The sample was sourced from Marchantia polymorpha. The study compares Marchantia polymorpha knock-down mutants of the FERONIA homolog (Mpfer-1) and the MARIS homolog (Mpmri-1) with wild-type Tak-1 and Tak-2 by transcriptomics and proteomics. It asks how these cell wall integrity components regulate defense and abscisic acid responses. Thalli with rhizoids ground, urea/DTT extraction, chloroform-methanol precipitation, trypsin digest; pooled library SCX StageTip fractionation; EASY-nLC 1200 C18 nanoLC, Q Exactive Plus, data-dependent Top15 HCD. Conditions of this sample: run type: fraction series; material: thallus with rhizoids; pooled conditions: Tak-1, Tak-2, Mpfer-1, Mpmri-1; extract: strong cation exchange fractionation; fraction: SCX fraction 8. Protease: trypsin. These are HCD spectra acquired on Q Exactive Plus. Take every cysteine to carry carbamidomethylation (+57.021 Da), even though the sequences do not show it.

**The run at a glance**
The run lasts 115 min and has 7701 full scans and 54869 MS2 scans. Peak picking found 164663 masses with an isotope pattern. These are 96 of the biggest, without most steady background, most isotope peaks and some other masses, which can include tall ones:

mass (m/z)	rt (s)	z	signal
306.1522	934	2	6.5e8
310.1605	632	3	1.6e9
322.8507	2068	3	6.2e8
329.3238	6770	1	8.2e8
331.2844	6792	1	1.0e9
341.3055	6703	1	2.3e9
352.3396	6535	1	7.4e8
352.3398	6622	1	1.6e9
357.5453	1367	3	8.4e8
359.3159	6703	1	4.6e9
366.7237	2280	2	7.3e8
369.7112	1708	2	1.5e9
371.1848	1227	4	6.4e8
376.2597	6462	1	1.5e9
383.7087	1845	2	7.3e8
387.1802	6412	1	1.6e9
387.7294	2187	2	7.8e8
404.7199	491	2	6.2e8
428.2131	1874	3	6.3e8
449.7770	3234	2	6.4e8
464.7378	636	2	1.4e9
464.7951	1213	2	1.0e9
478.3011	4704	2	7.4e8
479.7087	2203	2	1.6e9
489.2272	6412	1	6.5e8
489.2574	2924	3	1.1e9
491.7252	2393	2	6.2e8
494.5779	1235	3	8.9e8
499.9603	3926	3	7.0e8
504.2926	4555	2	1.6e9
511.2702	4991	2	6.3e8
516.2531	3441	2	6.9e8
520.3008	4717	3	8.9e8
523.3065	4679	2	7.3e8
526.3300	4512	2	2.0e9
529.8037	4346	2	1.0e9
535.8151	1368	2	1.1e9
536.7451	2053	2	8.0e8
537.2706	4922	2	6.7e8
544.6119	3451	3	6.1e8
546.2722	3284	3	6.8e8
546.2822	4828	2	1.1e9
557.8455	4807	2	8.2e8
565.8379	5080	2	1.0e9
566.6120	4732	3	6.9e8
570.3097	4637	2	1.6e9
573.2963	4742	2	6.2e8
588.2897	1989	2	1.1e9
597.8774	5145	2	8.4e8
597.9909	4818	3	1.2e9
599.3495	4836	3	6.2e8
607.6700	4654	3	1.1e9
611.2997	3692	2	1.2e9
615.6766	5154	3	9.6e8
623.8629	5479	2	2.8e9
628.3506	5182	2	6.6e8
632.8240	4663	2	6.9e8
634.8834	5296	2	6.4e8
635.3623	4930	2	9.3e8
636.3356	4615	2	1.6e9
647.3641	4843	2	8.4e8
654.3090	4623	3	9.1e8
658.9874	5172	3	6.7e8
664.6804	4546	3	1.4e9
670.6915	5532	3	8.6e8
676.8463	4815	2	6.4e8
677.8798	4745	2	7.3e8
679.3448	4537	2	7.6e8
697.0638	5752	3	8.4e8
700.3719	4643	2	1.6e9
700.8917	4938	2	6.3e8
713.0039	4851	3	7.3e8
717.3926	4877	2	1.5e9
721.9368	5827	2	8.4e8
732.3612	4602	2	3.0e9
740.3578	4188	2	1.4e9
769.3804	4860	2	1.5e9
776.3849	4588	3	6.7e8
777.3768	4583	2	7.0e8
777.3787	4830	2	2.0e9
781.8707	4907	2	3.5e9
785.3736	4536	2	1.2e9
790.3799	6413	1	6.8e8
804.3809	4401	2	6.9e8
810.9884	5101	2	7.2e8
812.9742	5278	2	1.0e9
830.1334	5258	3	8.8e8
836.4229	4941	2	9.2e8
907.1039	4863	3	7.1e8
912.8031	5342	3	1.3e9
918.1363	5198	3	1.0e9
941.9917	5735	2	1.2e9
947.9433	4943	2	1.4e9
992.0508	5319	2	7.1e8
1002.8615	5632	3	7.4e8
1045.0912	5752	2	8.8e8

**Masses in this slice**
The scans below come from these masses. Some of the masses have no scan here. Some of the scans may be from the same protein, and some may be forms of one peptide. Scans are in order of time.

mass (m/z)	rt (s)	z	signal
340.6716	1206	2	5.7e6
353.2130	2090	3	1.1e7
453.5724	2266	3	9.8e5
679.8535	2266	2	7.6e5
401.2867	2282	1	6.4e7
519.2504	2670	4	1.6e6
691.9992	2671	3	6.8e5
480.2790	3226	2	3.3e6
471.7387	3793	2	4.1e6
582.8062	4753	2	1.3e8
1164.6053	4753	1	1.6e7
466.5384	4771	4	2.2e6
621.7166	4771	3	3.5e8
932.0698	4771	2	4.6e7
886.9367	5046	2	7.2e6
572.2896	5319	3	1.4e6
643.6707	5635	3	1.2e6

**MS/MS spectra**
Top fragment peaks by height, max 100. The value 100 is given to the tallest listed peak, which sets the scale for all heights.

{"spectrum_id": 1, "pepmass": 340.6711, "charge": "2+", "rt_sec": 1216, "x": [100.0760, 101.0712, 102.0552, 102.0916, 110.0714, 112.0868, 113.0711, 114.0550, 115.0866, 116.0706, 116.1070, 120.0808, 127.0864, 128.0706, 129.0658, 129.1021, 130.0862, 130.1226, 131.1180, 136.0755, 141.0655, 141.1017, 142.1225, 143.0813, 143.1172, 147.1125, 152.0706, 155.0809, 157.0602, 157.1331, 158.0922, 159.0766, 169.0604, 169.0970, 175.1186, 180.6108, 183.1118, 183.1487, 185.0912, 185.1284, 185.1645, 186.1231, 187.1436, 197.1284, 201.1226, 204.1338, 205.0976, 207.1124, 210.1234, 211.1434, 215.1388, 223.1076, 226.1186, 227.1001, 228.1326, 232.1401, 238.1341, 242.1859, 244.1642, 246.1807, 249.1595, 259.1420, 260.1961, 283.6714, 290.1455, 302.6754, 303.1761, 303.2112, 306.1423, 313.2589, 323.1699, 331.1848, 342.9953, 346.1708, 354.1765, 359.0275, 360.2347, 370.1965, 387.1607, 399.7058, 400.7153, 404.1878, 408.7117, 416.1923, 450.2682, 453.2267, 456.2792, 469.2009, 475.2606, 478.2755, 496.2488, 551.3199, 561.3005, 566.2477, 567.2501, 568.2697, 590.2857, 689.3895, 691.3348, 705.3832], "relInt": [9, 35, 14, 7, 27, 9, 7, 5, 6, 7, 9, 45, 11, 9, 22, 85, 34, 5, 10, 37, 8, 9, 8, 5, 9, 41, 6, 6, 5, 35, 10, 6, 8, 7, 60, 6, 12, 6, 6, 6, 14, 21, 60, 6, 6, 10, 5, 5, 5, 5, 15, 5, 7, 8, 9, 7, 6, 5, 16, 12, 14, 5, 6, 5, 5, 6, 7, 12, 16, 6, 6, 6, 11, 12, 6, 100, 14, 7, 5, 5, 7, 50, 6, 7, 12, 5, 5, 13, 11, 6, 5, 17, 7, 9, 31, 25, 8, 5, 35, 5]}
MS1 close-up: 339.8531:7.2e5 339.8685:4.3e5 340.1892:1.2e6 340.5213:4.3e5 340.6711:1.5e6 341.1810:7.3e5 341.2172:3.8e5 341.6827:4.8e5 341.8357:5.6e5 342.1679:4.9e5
Interpreted peaks: no assignments
Candidate: no confident match

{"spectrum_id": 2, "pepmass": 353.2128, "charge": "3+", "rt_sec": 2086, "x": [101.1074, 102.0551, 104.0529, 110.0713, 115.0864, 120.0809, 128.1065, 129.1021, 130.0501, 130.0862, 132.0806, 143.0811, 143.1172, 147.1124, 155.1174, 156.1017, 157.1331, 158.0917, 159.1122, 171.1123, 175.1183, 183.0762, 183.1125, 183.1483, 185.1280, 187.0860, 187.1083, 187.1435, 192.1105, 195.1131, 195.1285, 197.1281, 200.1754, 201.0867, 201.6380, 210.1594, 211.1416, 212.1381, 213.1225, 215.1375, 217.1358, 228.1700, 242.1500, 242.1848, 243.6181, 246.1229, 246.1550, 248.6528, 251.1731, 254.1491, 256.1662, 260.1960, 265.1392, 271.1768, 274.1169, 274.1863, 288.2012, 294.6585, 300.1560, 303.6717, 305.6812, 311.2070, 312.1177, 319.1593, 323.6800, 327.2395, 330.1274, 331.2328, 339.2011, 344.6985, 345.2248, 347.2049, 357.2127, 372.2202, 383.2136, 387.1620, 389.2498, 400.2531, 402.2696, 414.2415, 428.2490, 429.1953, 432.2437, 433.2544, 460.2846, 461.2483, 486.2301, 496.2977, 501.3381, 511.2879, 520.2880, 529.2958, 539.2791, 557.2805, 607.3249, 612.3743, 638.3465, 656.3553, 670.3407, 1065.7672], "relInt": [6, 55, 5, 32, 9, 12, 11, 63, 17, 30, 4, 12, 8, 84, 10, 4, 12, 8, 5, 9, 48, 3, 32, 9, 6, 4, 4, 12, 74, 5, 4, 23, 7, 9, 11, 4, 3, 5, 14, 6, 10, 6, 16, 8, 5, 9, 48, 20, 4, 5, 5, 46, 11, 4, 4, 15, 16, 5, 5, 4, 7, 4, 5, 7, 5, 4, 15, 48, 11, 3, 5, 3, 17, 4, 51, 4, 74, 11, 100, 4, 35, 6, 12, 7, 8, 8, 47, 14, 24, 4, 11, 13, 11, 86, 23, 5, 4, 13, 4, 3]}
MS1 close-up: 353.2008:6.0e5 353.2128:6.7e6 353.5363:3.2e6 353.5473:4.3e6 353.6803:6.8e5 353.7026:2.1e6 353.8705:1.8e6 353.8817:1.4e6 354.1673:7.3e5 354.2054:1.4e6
Interpreted peaks: y1 +K at 147.11, y2 +L at 260.20, y3 +A at 331.23, y4 +A at 402.27, y4(2+) at 201.64, y5 +V at 501.34, y5(2+) at 251.17, b2 +KV at 228.17, b3 +E at 357.21, b4 +A at 428.25, b6 +EV at 656.36, y1-H2O at 129.10, y1-NH3 at 130.09, y2-H2O at 242.18, y6-H2O at 612.37, b2-H2O at 210.16, b2-NH3 at 211.14, b3-H2O at 339.20, b5-H2O at 539.28, b6-H2O at 638.35, a1 at 101.11, a2 at 200.18, a4 at 400.25, p-H2O(3+) at 347.20, internal VAA at 242.15, internal AAL at 256.17, internal VEA at 300.16, internal EAE-H2O at 312.12, internal EAE at 330.13, internal VEAE at 429.20, Imm-E at 102.06
Candidate: KVEAEVAALK 99%
From: Rhodanese domain-containing protein (Mp_6g00590, A0AAF6BM43)

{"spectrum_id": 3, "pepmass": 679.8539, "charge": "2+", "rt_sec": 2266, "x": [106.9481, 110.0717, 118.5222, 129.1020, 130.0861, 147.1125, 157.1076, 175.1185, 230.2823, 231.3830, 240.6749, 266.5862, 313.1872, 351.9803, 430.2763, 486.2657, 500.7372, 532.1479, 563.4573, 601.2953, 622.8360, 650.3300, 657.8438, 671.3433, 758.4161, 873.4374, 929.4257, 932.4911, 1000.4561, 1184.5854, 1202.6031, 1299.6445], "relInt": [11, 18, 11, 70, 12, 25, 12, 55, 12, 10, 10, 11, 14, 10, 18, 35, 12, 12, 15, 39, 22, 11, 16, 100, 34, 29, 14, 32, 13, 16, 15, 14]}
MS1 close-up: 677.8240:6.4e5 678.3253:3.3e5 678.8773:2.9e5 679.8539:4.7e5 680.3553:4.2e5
Interpreted peaks: y1 +R at 175.12, y4 +ALA at 430.28, y7 +QAE at 758.42, y8 +D at 873.44, y11 +ITD at 1202.60, b4 at 486.27, b5 +D at 601.30, b8 +QAE at 929.43, b9 +A at 1000.46, b9(2+) at 500.74, b11 +LA at 1184.59, y1-H2O at 157.11, p-NH3(2+) at 671.34
Candidate: RITDDQAEALAR 99%
From: Ferrochelatase (Mp_7g00290, A0AAF6BUP1)

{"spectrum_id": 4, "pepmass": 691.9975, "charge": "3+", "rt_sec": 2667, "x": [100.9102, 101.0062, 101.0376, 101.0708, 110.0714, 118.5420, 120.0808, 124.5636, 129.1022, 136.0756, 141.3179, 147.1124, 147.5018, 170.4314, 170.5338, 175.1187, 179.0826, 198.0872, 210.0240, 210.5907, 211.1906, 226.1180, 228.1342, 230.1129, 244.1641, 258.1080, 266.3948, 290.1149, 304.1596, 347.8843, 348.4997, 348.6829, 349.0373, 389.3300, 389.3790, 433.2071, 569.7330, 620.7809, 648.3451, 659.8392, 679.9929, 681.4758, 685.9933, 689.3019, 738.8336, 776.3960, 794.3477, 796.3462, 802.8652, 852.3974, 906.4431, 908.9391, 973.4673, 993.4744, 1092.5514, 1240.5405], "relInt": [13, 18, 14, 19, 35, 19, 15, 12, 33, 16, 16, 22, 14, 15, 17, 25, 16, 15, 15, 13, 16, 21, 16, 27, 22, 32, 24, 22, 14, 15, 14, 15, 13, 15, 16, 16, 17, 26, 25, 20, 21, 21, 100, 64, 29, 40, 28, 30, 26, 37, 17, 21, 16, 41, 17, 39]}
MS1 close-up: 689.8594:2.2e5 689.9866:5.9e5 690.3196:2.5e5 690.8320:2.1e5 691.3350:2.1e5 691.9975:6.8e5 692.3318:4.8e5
Interpreted peaks: y1 +R at 175.12, y2 +E at 304.16, y3 +E at 433.21, y6 +FTD at 796.35, y11 at 1240.54, y11(2+) at 620.78, y12(2+) +H at 689.30, y13(2+) +V at 738.83, y14(2+) +Q at 802.87, y15(2+) +V at 852.40, y16(2+) +I at 908.94, y17(2+) +E at 973.47, b2 +QE at 258.11, y7-H2O at 906.44, y14-NH3(2+) at 794.35, a1 at 101.07, a2 at 230.11, p-H2O(3+) at 685.99, internal VQ at 228.13, Imm-H at 110.07, Imm-F at 120.08
Candidate: QEIVQVHGSGDKFTDEER 99%
From: Ferrochelatase (Mp_7g00290, A0AAF6BUP1)

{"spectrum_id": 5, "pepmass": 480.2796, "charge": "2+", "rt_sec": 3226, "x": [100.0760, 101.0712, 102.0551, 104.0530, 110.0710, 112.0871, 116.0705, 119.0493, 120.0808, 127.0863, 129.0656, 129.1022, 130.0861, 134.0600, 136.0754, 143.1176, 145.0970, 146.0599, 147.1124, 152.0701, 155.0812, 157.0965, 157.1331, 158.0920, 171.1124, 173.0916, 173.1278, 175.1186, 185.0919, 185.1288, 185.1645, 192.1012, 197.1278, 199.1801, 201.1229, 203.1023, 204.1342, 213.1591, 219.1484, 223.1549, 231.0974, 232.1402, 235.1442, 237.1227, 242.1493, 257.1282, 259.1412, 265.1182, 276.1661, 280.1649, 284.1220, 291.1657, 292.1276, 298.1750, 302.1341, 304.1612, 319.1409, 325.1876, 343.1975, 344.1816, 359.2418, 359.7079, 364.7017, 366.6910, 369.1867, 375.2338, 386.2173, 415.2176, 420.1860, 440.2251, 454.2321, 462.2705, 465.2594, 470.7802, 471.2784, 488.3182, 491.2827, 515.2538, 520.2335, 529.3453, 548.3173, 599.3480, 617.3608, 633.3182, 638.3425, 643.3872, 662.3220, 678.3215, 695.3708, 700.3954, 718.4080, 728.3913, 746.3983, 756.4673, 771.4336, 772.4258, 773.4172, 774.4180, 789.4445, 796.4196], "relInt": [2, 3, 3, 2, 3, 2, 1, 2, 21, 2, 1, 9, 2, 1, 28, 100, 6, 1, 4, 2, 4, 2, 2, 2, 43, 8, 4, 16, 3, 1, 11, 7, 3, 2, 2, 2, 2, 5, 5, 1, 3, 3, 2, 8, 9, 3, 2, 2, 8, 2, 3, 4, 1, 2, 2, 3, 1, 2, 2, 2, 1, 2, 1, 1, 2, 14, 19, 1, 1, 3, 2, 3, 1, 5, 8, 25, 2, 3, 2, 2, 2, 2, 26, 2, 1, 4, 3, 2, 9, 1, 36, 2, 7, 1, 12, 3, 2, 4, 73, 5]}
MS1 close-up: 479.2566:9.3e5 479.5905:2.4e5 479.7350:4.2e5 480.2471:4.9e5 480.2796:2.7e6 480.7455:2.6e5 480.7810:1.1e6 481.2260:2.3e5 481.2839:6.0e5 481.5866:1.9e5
Interpreted peaks: y1 +R at 175.12, y2 +T at 276.17, y3 +V at 375.23, y4 +L at 488.32, y5 +E at 617.36, y6 +T at 718.41, y6(2+) at 359.71, y7 +A at 789.44, b2 +GI at 171.11, b3 +A at 242.15, b4 +T at 343.20, y1-NH3 at 158.09, y2-NH3 at 259.14, y5-H2O at 599.35, y6-H2O at 700.40, y7-H2O at 771.43, y7-NH3 at 772.43, y7-H2O(2+) at 386.22, b4-H2O at 325.19, b5-H2O at 454.23, a2 at 143.12, p-H2O(2+) at 471.28, internal AT-CO at 145.10, internal AT-H2O at 155.08, internal IA-CO at 157.13, internal AT at 173.09, internal VT-CO at 173.13, internal IA at 185.13, internal LV-CO at 185.16, internal VT at 201.12, internal TE-CO at 203.10, internal LV at 213.16, internal TE at 231.10, internal ATE-H2O at 284.12, internal ATE at 302.13, internal TEL at 344.18, internal IATE at 415.22, Imm-E at 102.06, Imm-R-NH3 at 112.09
Candidate: GIATELVTR 99%
From: N-acetyltransferase domain-containing protein (AXG93_1162s1100, A0A176WQX7)

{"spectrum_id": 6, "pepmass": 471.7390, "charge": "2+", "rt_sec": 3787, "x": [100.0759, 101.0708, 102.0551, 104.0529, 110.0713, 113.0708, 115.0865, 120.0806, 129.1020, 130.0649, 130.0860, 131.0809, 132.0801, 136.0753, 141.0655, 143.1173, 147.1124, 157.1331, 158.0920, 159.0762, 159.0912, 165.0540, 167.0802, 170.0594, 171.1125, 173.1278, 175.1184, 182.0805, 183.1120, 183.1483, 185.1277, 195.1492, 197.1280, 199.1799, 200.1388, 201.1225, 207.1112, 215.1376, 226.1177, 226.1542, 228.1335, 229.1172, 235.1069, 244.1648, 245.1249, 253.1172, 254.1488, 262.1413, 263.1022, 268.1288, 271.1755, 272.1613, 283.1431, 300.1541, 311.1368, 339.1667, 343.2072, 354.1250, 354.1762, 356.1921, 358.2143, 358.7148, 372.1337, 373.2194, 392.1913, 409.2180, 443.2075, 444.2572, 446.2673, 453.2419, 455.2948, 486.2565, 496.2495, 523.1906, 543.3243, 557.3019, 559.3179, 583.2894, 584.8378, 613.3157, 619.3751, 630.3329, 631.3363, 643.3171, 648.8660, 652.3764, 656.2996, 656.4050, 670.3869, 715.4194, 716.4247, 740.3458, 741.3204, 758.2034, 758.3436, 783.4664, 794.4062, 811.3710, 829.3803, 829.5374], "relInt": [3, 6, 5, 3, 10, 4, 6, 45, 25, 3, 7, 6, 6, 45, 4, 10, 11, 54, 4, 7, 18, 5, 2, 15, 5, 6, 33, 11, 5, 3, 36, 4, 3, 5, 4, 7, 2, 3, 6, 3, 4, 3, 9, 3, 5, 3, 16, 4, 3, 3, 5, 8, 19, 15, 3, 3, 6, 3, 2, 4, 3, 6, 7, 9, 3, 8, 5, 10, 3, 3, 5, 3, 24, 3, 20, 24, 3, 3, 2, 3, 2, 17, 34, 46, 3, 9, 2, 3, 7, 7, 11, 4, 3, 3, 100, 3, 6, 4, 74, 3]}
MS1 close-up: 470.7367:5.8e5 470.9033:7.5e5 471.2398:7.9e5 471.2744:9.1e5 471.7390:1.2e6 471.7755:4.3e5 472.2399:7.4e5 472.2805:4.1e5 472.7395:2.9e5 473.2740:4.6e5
Interpreted peaks: y1 +R at 175.12, y3 +FS at 409.22, y4 +S at 496.25, y5 +F at 643.32, y6 +D at 758.34, y7 +A at 829.38, b2 +IA at 185.13, b3 +D at 300.15, y1-NH3 at 158.09, y2-NH3 at 245.12, y3-NH3 at 392.19, y6-NH3 at 741.32, y7-H2O at 811.37, a2 at 157.13, a3 at 272.16, internal FS-CO at 207.11, internal FS at 235.11, internal DF at 263.10, Imm-F at 120.08
Candidate: IADFSFSR 99%
From: Protein kinase domain-containing protein (Mp_5g22820, A0AAF6BL93)

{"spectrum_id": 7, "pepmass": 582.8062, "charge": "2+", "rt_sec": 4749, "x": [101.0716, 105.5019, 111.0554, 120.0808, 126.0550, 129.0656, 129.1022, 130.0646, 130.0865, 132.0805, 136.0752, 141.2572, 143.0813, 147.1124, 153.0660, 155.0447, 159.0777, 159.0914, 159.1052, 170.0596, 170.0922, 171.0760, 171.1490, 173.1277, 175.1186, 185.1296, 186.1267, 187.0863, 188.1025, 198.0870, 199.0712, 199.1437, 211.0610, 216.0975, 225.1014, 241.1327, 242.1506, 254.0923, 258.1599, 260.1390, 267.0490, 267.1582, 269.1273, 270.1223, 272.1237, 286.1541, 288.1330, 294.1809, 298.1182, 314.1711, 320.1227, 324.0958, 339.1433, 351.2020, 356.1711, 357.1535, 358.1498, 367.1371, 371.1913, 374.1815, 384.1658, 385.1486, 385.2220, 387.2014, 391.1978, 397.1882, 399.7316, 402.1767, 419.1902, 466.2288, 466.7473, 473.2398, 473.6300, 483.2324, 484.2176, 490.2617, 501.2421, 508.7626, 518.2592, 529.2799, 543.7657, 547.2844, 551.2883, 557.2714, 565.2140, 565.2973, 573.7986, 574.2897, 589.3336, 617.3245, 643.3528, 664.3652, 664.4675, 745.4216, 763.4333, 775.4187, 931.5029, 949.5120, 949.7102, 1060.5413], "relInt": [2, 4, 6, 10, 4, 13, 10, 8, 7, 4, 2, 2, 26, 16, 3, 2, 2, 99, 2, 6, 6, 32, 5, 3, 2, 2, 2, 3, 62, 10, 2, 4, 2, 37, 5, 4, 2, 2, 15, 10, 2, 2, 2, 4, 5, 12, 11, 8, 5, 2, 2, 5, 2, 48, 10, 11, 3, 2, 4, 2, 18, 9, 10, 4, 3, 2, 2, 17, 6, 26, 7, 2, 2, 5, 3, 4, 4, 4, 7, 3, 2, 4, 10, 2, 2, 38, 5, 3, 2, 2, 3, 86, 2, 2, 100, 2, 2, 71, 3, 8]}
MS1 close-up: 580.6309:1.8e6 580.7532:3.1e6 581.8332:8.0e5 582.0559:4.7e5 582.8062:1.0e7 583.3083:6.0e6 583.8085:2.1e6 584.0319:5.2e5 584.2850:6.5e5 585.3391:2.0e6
Interpreted peaks: y1 +K at 147.11, y2 +F at 294.18, y3 +G at 351.20, y4 +D at 466.23, y5 +V at 565.30, y6 +V at 664.37, y7 +V at 763.43, y8 +W at 949.51, b2 +NT at 216.10, b3 +W at 402.18, b4 +V at 501.24, y1-H2O at 129.10, y1-NH3 at 130.09, y5-H2O at 547.28, y7-H2O at 745.42, y8-H2O at 931.50, y8-NH3(2+) at 466.75, b2-H2O at 198.09, b2-NH3 at 199.07, b3-H2O at 384.17, b3-NH3 at 385.15, b4-H2O at 483.23, b4-NH3 at 484.22, a2 at 188.10, a3 at 374.18, p-H2O(2+) at 573.80, p-NH3(2+) at 574.29, internal VV-CO at 171.15, internal VV at 199.14, internal WV-CO at 258.16, internal TW-CO at 260.14, internal TW-H2O at 270.12, internal VDG at 272.12, internal WV at 286.15, internal TW at 288.13, internal VVD at 314.17, internal DGF at 320.12, internal VVDG at 371.19, internal WVV at 385.22, internal TWV at 387.20, internal VDGF at 419.19, Imm-F at 120.08, Imm-W at 159.09
Candidate: NTWVVVDGFK 99%
From: Rhodanese domain-containing protein (Mp_6g00590, A0AAF6BM43)

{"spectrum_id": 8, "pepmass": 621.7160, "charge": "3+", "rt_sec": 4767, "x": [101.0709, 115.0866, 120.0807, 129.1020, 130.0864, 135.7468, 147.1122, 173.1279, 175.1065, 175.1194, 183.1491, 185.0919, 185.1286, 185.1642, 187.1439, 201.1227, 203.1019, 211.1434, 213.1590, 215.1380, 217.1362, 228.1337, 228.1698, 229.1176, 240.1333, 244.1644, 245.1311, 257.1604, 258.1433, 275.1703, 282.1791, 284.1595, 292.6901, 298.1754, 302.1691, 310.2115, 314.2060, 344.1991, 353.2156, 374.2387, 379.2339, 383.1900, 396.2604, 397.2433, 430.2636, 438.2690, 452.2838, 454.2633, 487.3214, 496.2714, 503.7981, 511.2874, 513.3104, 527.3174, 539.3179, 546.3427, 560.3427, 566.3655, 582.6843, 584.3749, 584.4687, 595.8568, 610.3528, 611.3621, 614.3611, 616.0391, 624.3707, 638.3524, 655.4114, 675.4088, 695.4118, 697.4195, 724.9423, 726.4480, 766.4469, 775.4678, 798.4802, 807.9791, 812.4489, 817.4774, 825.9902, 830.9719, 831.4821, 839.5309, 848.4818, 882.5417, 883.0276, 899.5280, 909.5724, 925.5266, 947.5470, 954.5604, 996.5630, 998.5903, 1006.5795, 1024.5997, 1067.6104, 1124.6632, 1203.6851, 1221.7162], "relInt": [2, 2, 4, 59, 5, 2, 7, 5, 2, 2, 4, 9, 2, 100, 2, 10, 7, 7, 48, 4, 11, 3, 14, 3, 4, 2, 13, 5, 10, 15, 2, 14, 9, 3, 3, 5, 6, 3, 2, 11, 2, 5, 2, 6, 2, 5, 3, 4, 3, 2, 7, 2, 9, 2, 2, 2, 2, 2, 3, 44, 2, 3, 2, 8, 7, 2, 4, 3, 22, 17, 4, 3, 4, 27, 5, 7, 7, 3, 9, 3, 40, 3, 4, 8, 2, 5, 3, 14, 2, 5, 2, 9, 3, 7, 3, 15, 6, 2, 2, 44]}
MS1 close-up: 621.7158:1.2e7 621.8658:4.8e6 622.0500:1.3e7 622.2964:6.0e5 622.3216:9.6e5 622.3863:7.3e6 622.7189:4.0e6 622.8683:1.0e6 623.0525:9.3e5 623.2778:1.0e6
Interpreted peaks: y1 +K at 147.11, y2 +Q at 275.17, y3 +V at 374.24, y4 +L at 487.32, y4(2+) at 244.16, y5 +P at 584.37, y5(2+) at 292.69, y6 +A at 655.41, y7 +A at 726.45, y8 +I at 839.53, y9 +D at 954.56, y11 +GI at 1124.66, y12 +P at 1221.72, y12(2+) at 611.36, y13(2+) +K at 675.41, y14(2+) +V at 724.94, y15(2+) +T at 775.47, y16(2+) +T at 825.99, b2 +VL at 213.16, b3 +T at 314.21, b9 at 909.57, b10 +D at 1024.60, y1-H2O at 129.10, y1-NH3 at 130.09, y2-H2O at 257.16, y2-NH3 at 258.14, y16-NH3(2+) at 817.48, b4-H2O at 397.24, b10-H2O(2+) at 503.80, b11-H2O(2+) at 560.34, b12-H2O(2+) at 595.86, a2 at 185.16, p-NH3(3+) at 616.04, internal TV-CO at 173.13, internal TT-CO at 175.11, internal PL-CO at 183.15, internal TT-H2O at 185.09, internal IA at 185.13, internal LT-CO at 187.14, internal TV at 201.12, internal TT at 203.10, internal PL at 211.14, internal LT at 215.14, internal VQ at 228.13, internal VK at 228.17, internal ID at 229.12, internal AAP at 240.13, internal APL at 282.18, internal TTV-H2O at 284.16, internal TTV at 302.17, internal PLV at 310.21, internal IAAP at 353.22, internal PGID at 383.19, internal KPGI at 396.26, internal TTVK at 430.26, internal PLVQ at 438.27, internal PGIDI at 496.27, Imm-Q at 101.07
Candidate: VLTTVKPGIDIAAPLVQK 99%
From: Rhodanese domain-containing protein (Mp_6g00590, A0AAF6BM43)

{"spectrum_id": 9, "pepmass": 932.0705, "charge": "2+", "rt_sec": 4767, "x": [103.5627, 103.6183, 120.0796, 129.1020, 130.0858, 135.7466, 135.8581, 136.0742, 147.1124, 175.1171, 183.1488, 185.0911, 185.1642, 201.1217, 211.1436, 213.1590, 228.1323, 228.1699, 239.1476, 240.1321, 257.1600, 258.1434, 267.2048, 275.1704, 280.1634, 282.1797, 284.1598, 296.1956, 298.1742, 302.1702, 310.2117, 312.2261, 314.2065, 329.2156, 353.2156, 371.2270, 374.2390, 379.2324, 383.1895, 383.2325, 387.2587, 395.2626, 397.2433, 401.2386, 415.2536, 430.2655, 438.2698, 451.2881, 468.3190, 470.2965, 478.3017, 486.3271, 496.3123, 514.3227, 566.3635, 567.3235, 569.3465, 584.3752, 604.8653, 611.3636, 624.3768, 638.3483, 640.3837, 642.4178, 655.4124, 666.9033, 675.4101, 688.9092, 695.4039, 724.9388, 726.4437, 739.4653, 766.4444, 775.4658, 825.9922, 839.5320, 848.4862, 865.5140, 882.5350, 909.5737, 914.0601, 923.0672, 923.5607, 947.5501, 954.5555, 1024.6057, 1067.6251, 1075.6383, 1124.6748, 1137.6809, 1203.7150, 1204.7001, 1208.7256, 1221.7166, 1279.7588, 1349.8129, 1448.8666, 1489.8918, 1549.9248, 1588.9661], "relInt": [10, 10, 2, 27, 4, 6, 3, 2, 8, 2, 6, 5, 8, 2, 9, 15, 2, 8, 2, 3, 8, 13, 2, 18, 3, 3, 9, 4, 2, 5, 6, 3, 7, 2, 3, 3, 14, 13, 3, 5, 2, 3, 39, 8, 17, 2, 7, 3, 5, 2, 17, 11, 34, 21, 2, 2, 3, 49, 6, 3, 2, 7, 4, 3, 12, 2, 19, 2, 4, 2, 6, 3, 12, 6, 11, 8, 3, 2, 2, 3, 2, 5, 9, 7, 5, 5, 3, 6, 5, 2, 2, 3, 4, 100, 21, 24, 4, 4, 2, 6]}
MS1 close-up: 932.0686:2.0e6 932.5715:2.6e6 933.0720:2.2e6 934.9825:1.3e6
The same neutral mass as scan 8, at another charge and at about the same time. The peaks in common include scan 8's y9, y11, y12, y12(2+), y13(2+), y14(2+), y15(2+) and y16(2+).
Interpreted peaks: y1 +K at 147.11, y2 +Q at 275.17, y3 +V at 374.24, y5 +PL at 584.38, y6 +A at 655.41, y7 +A at 726.44, y8 +I at 839.53, y9 +D at 954.56, y11 +GI at 1124.67, y12 +P at 1221.72, y12(2+) at 611.36, y13 +K at 1349.81, y13(2+) at 675.41, y14(2+) +V at 724.94, y15 +T at 1549.92, y15(2+) at 775.47, y16(2+) +T at 825.99, y17(2+) +L at 882.54, b2 +VL at 213.16, b3 +T at 314.21, b4 +T at 415.25, b5 +V at 514.32, b6 +K at 642.42, b7 +P at 739.47, b9 +GI at 909.57, b10 +D at 1024.61, b11 +I at 1137.68, b11(2+) at 569.35, b12 +A at 1208.73, b12(2+) at 604.87, b13 +A at 1279.76, b13(2+) at 640.38, b14(2+) +P at 688.91, b15 +L at 1489.89, b16 +V at 1588.97, y1-H2O at 129.10, y1-NH3 at 130.09, y2-H2O at 257.16, y2-NH3 at 258.14, y4-NH3 at 470.30, y12-H2O at 1203.72, y12-NH3 at 1204.70, b3-H2O at 296.20, b4-H2O at 397.24, b5-H2O at 496.31, a2 at 185.16, a4 at 387.26, a5 at 486.33, p-H2O(2+) at 923.07, p-NH3(2+) at 923.56, internal PL-CO at 183.15, internal TV at 201.12, internal PL at 211.14, internal VQ at 228.13, internal VK at 228.17, internal AAP at 240.13, internal APL at 282.18, internal TTV-H2O at 284.16, internal TTV at 302.17, internal PLV at 310.21, internal TVK at 329.22, internal IAAP at 353.22, internal PGID at 383.19, internal TTVK at 430.27, internal PLVQ at 438.27
Candidate: VLTTVKPGIDIAAPLVQK 99%
From: Rhodanese domain-containing protein (Mp_6g00590, A0AAF6BM43)

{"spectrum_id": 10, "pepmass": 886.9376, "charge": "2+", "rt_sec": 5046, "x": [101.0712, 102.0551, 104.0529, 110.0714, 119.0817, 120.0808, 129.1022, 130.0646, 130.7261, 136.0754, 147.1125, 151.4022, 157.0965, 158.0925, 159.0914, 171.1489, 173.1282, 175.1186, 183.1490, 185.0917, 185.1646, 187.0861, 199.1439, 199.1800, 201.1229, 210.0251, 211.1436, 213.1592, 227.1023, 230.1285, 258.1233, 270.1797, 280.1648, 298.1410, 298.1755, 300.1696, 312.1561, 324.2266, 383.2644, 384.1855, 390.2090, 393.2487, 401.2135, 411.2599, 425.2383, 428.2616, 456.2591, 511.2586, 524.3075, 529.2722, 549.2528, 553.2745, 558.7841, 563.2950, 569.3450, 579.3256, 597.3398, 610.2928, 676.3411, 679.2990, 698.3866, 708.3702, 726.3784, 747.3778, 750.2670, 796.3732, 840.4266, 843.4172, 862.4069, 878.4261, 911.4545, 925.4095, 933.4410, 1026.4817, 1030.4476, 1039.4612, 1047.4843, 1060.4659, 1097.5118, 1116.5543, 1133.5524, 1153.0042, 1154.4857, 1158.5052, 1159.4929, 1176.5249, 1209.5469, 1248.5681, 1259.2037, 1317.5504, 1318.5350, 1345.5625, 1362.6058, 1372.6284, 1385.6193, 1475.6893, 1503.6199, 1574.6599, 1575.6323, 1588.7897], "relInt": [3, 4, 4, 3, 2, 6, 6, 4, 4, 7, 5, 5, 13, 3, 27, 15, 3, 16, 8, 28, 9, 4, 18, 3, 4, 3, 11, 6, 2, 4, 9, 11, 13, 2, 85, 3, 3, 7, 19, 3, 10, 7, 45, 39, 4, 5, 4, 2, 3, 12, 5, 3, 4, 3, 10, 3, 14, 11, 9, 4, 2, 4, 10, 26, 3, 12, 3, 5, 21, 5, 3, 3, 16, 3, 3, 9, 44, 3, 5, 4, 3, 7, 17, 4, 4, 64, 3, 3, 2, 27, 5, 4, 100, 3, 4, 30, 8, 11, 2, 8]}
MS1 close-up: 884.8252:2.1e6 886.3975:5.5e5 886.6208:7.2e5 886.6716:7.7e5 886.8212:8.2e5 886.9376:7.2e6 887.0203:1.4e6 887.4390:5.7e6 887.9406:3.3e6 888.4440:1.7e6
Interpreted peaks: y1 +R at 175.12, y3 +PE at 401.21, y4 +Q at 529.27, y5 +F at 676.34, y6 +A at 747.38, y7 +D at 862.41, y8 +A at 933.44, y9 +N at 1047.48, y10 +E at 1176.52, y11 +W at 1362.61, y12 +L at 1475.69, y14(2+) +PL at 843.42, b2 +SP at 185.09, b3 +L at 298.18, b4 +L at 411.26, b5 +W at 597.34, b6 +E at 726.38, b7 +N at 840.43, b8 +A at 911.45, b9 +D at 1026.48, y1-NH3 at 158.09, y3-NH3 at 384.19, y4-H2O at 511.26, y10-H2O at 1158.51, y10-NH3 at 1159.49, b3-H2O at 280.16, b4-H2O at 393.25, b5-H2O at 579.33, b6-H2O at 708.37, a2 at 157.10, a3 at 270.18, a4 at 383.26, a5 at 569.35, a6 at 698.39, p-NH3(2+) at 878.43, internal PL-CO at 183.15, internal PL at 211.14, internal PE at 227.10, internal LW at 300.17, internal PLL at 324.23, Imm-Q at 101.07, Imm-E at 102.06, Imm-F at 120.08, Imm-W at 159.09
Candidate: SPLLWENADAFQPER 99%
From: Cytochrome P450 (Mp_4g11500, A0AAF6B8U3)
Apparently also in the isolation window: VVAWYDNEWGYSQR, 2+, precursor 886.90. Ions: b2 at 199.14, y3 at 390.21, b4 at 456.26, y4 at 553.27, y5 at 610.29, y6 at 796.37, y7 at 925.41, y8 at 1039.46, y9 at 1154.49, y10 at 1317.55, y11 at 1503.62, y12 at 1574.66

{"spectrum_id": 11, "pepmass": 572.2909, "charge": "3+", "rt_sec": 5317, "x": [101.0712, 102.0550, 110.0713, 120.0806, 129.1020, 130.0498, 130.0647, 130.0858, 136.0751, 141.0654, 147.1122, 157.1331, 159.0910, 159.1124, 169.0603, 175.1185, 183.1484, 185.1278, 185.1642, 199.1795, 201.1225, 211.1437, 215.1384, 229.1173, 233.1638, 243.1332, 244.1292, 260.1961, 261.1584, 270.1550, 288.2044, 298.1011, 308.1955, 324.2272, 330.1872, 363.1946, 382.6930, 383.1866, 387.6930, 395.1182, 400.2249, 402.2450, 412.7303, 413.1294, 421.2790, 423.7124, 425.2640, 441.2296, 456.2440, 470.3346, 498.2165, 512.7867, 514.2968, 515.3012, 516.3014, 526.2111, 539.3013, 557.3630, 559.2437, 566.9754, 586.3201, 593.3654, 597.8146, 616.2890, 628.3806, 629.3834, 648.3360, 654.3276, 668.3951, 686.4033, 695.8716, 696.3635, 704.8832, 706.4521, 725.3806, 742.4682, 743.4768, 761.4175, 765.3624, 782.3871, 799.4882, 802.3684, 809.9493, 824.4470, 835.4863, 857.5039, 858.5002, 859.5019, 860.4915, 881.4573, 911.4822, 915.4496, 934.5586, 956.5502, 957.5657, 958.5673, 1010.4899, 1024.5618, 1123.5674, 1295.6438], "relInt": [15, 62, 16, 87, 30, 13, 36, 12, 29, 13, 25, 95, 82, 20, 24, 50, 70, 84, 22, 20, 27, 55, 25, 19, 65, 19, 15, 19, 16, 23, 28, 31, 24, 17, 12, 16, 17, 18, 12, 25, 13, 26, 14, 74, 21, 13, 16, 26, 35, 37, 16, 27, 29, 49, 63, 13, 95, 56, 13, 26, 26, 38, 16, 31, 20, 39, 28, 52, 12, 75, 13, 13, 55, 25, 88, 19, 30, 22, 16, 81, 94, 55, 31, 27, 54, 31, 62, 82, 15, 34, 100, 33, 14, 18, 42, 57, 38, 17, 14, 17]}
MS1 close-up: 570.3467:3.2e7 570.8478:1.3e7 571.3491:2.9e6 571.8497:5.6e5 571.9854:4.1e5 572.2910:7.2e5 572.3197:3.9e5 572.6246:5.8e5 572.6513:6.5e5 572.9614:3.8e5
Interpreted peaks: y1 +R at 175.12, y3 +LH at 425.26, y4 +N at 539.30, y4(2+) at 270.16, y5 +W at 725.38, y5(2+) at 363.19, y6 +V at 824.45, y6(2+) at 412.73, y7 +S at 911.48, y7(2+) at 456.24, y8 +I at 1024.56, y8(2+) at 512.79, y9(2+) +F at 586.32, b2-H2O at 169.06, b3-H2O at 298.10, b4-H2O at 413.13, b5-H2O at 526.21, a1 at 102.06, Imm-H at 110.07, Imm-F at 120.08, Imm-W at 159.09
Candidate: EGEDLFISVWNLHR 99%
From: Cytochrome P450 (Mp_4g11500, A0AAF6B8U3)

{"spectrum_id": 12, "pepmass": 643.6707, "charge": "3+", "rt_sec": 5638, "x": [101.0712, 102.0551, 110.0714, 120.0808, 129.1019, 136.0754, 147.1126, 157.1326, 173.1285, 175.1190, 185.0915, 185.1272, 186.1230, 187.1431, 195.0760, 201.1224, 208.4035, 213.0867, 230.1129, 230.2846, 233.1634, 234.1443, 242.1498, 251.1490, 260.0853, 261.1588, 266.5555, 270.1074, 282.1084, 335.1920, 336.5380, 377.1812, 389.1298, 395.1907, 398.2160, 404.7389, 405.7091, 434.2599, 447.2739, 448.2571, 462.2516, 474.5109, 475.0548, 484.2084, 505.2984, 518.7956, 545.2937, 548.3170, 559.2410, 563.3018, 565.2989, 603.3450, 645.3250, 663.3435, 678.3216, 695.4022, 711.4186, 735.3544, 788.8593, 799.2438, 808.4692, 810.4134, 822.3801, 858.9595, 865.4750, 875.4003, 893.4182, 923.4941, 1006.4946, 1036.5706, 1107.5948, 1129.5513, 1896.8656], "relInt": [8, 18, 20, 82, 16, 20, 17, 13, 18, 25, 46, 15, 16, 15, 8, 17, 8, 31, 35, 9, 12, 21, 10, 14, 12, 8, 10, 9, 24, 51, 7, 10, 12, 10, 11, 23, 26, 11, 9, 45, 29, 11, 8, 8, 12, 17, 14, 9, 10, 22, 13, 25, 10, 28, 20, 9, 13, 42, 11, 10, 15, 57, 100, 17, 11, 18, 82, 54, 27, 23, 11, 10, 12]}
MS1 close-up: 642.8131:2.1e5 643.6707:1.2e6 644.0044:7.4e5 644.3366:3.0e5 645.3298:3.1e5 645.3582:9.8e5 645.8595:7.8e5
Interpreted peaks: y1 +K at 147.11, y2 +S at 234.14, y3 +T at 335.19, y4 +V at 434.26, y5 +E at 563.30, y6 +D at 678.32, y7 +G at 735.35, y8 +S at 822.38, y9 +A at 893.42, y10 +L at 1006.49, y16(2+) at 858.96, b2 +DP at 213.09, b6 at 663.34, b7 +F at 810.41, b7(2+) at 405.71, b8 +L at 923.49, b8(2+) at 462.25, b9 +L at 1036.57, b9(2+) at 518.80, y1-H2O at 129.10, y5-H2O at 545.29, y9-H2O at 875.40, b2-H2O at 195.08, b3-H2O at 282.11, b4-H2O at 395.19, a2 at 185.09, internal LA-CO at 157.13, internal SI-CO at 173.13, internal LA at 185.13, internal SI at 201.12, internal FL-CO at 233.16, internal LH at 251.15, internal SGD at 260.09, internal FL at 261.16, internal SGDE at 389.13, internal LHF at 398.22, internal PSILH at 548.32, Imm-E at 102.06, Imm-H at 110.07, Imm-F at 120.08
Candidate: DPSILHFLLASGDEVTSK 99%
From: Cytochrome P450 (Mp_4g11500, A0AAF6B8U3)

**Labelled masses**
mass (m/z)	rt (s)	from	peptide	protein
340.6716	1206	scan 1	unassigned	-
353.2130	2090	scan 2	KVEAEVAALK	Rhodanese domain-containing protein (A0AAF6BM43)
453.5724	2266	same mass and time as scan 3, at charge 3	RITDDQAEALAR	Ferrochelatase (A0AAF6BUP1)
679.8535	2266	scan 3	RITDDQAEALAR	Ferrochelatase (A0AAF6BUP1)
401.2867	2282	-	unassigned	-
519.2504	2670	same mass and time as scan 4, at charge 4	QEIVQVHGSGDKFTDEER	Ferrochelatase (A0AAF6BUP1)
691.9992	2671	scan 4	QEIVQVHGSGDKFTDEER	Ferrochelatase (A0AAF6BUP1)
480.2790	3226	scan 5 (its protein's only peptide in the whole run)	GIATELVTR	N-acetyltransferase domain-containing protein (A0A176WQX7) (rests on one peptide)
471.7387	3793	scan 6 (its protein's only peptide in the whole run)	IADFSFSR	Protein kinase domain-containing protein (A0AAF6BL93) (rests on one peptide)
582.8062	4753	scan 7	NTWVVVDGFK	Rhodanese domain-containing protein (A0AAF6BM43)
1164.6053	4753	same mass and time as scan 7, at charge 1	NTWVVVDGFK	Rhodanese domain-containing protein (A0AAF6BM43)
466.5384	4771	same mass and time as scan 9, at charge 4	VLTTVKPGIDIAAPLVQK	Rhodanese domain-containing protein (A0AAF6BM43)
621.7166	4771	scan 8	VLTTVKPGIDIAAPLVQK	Rhodanese domain-containing protein (A0AAF6BM43)
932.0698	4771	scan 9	VLTTVKPGIDIAAPLVQK	Rhodanese domain-containing protein (A0AAF6BM43)
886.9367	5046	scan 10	SPLLWENADAFQPER	Cytochrome P450 (A0AAF6B8U3)
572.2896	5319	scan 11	EGEDLFISVWNLHR	Cytochrome P450 (A0AAF6B8U3)
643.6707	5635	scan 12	DPSILHFLLASGDEVTSK	Cytochrome P450 (A0AAF6B8U3)

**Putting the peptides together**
- Scans 2, 7, 8 and 9: 3 peptides of Rhodanese domain-containing protein (Mp_6g00590, A0AAF6BM43). These scans cover residues 117-134, 299-308 and 345-354 of its 404 residues.
- Scans 3 and 4: 2 peptides of Ferrochelatase (Mp_7g00290, A0AAF6BUP1). These scans cover residues 146-163 and 234-245 of its 576 residues.
- Scans 10, 11 and 12: 3 peptides of Cytochrome P450 (Mp_4g11500, A0AAF6B8U3). These scans cover residues 382-399 and 495-523 of its 662 residues.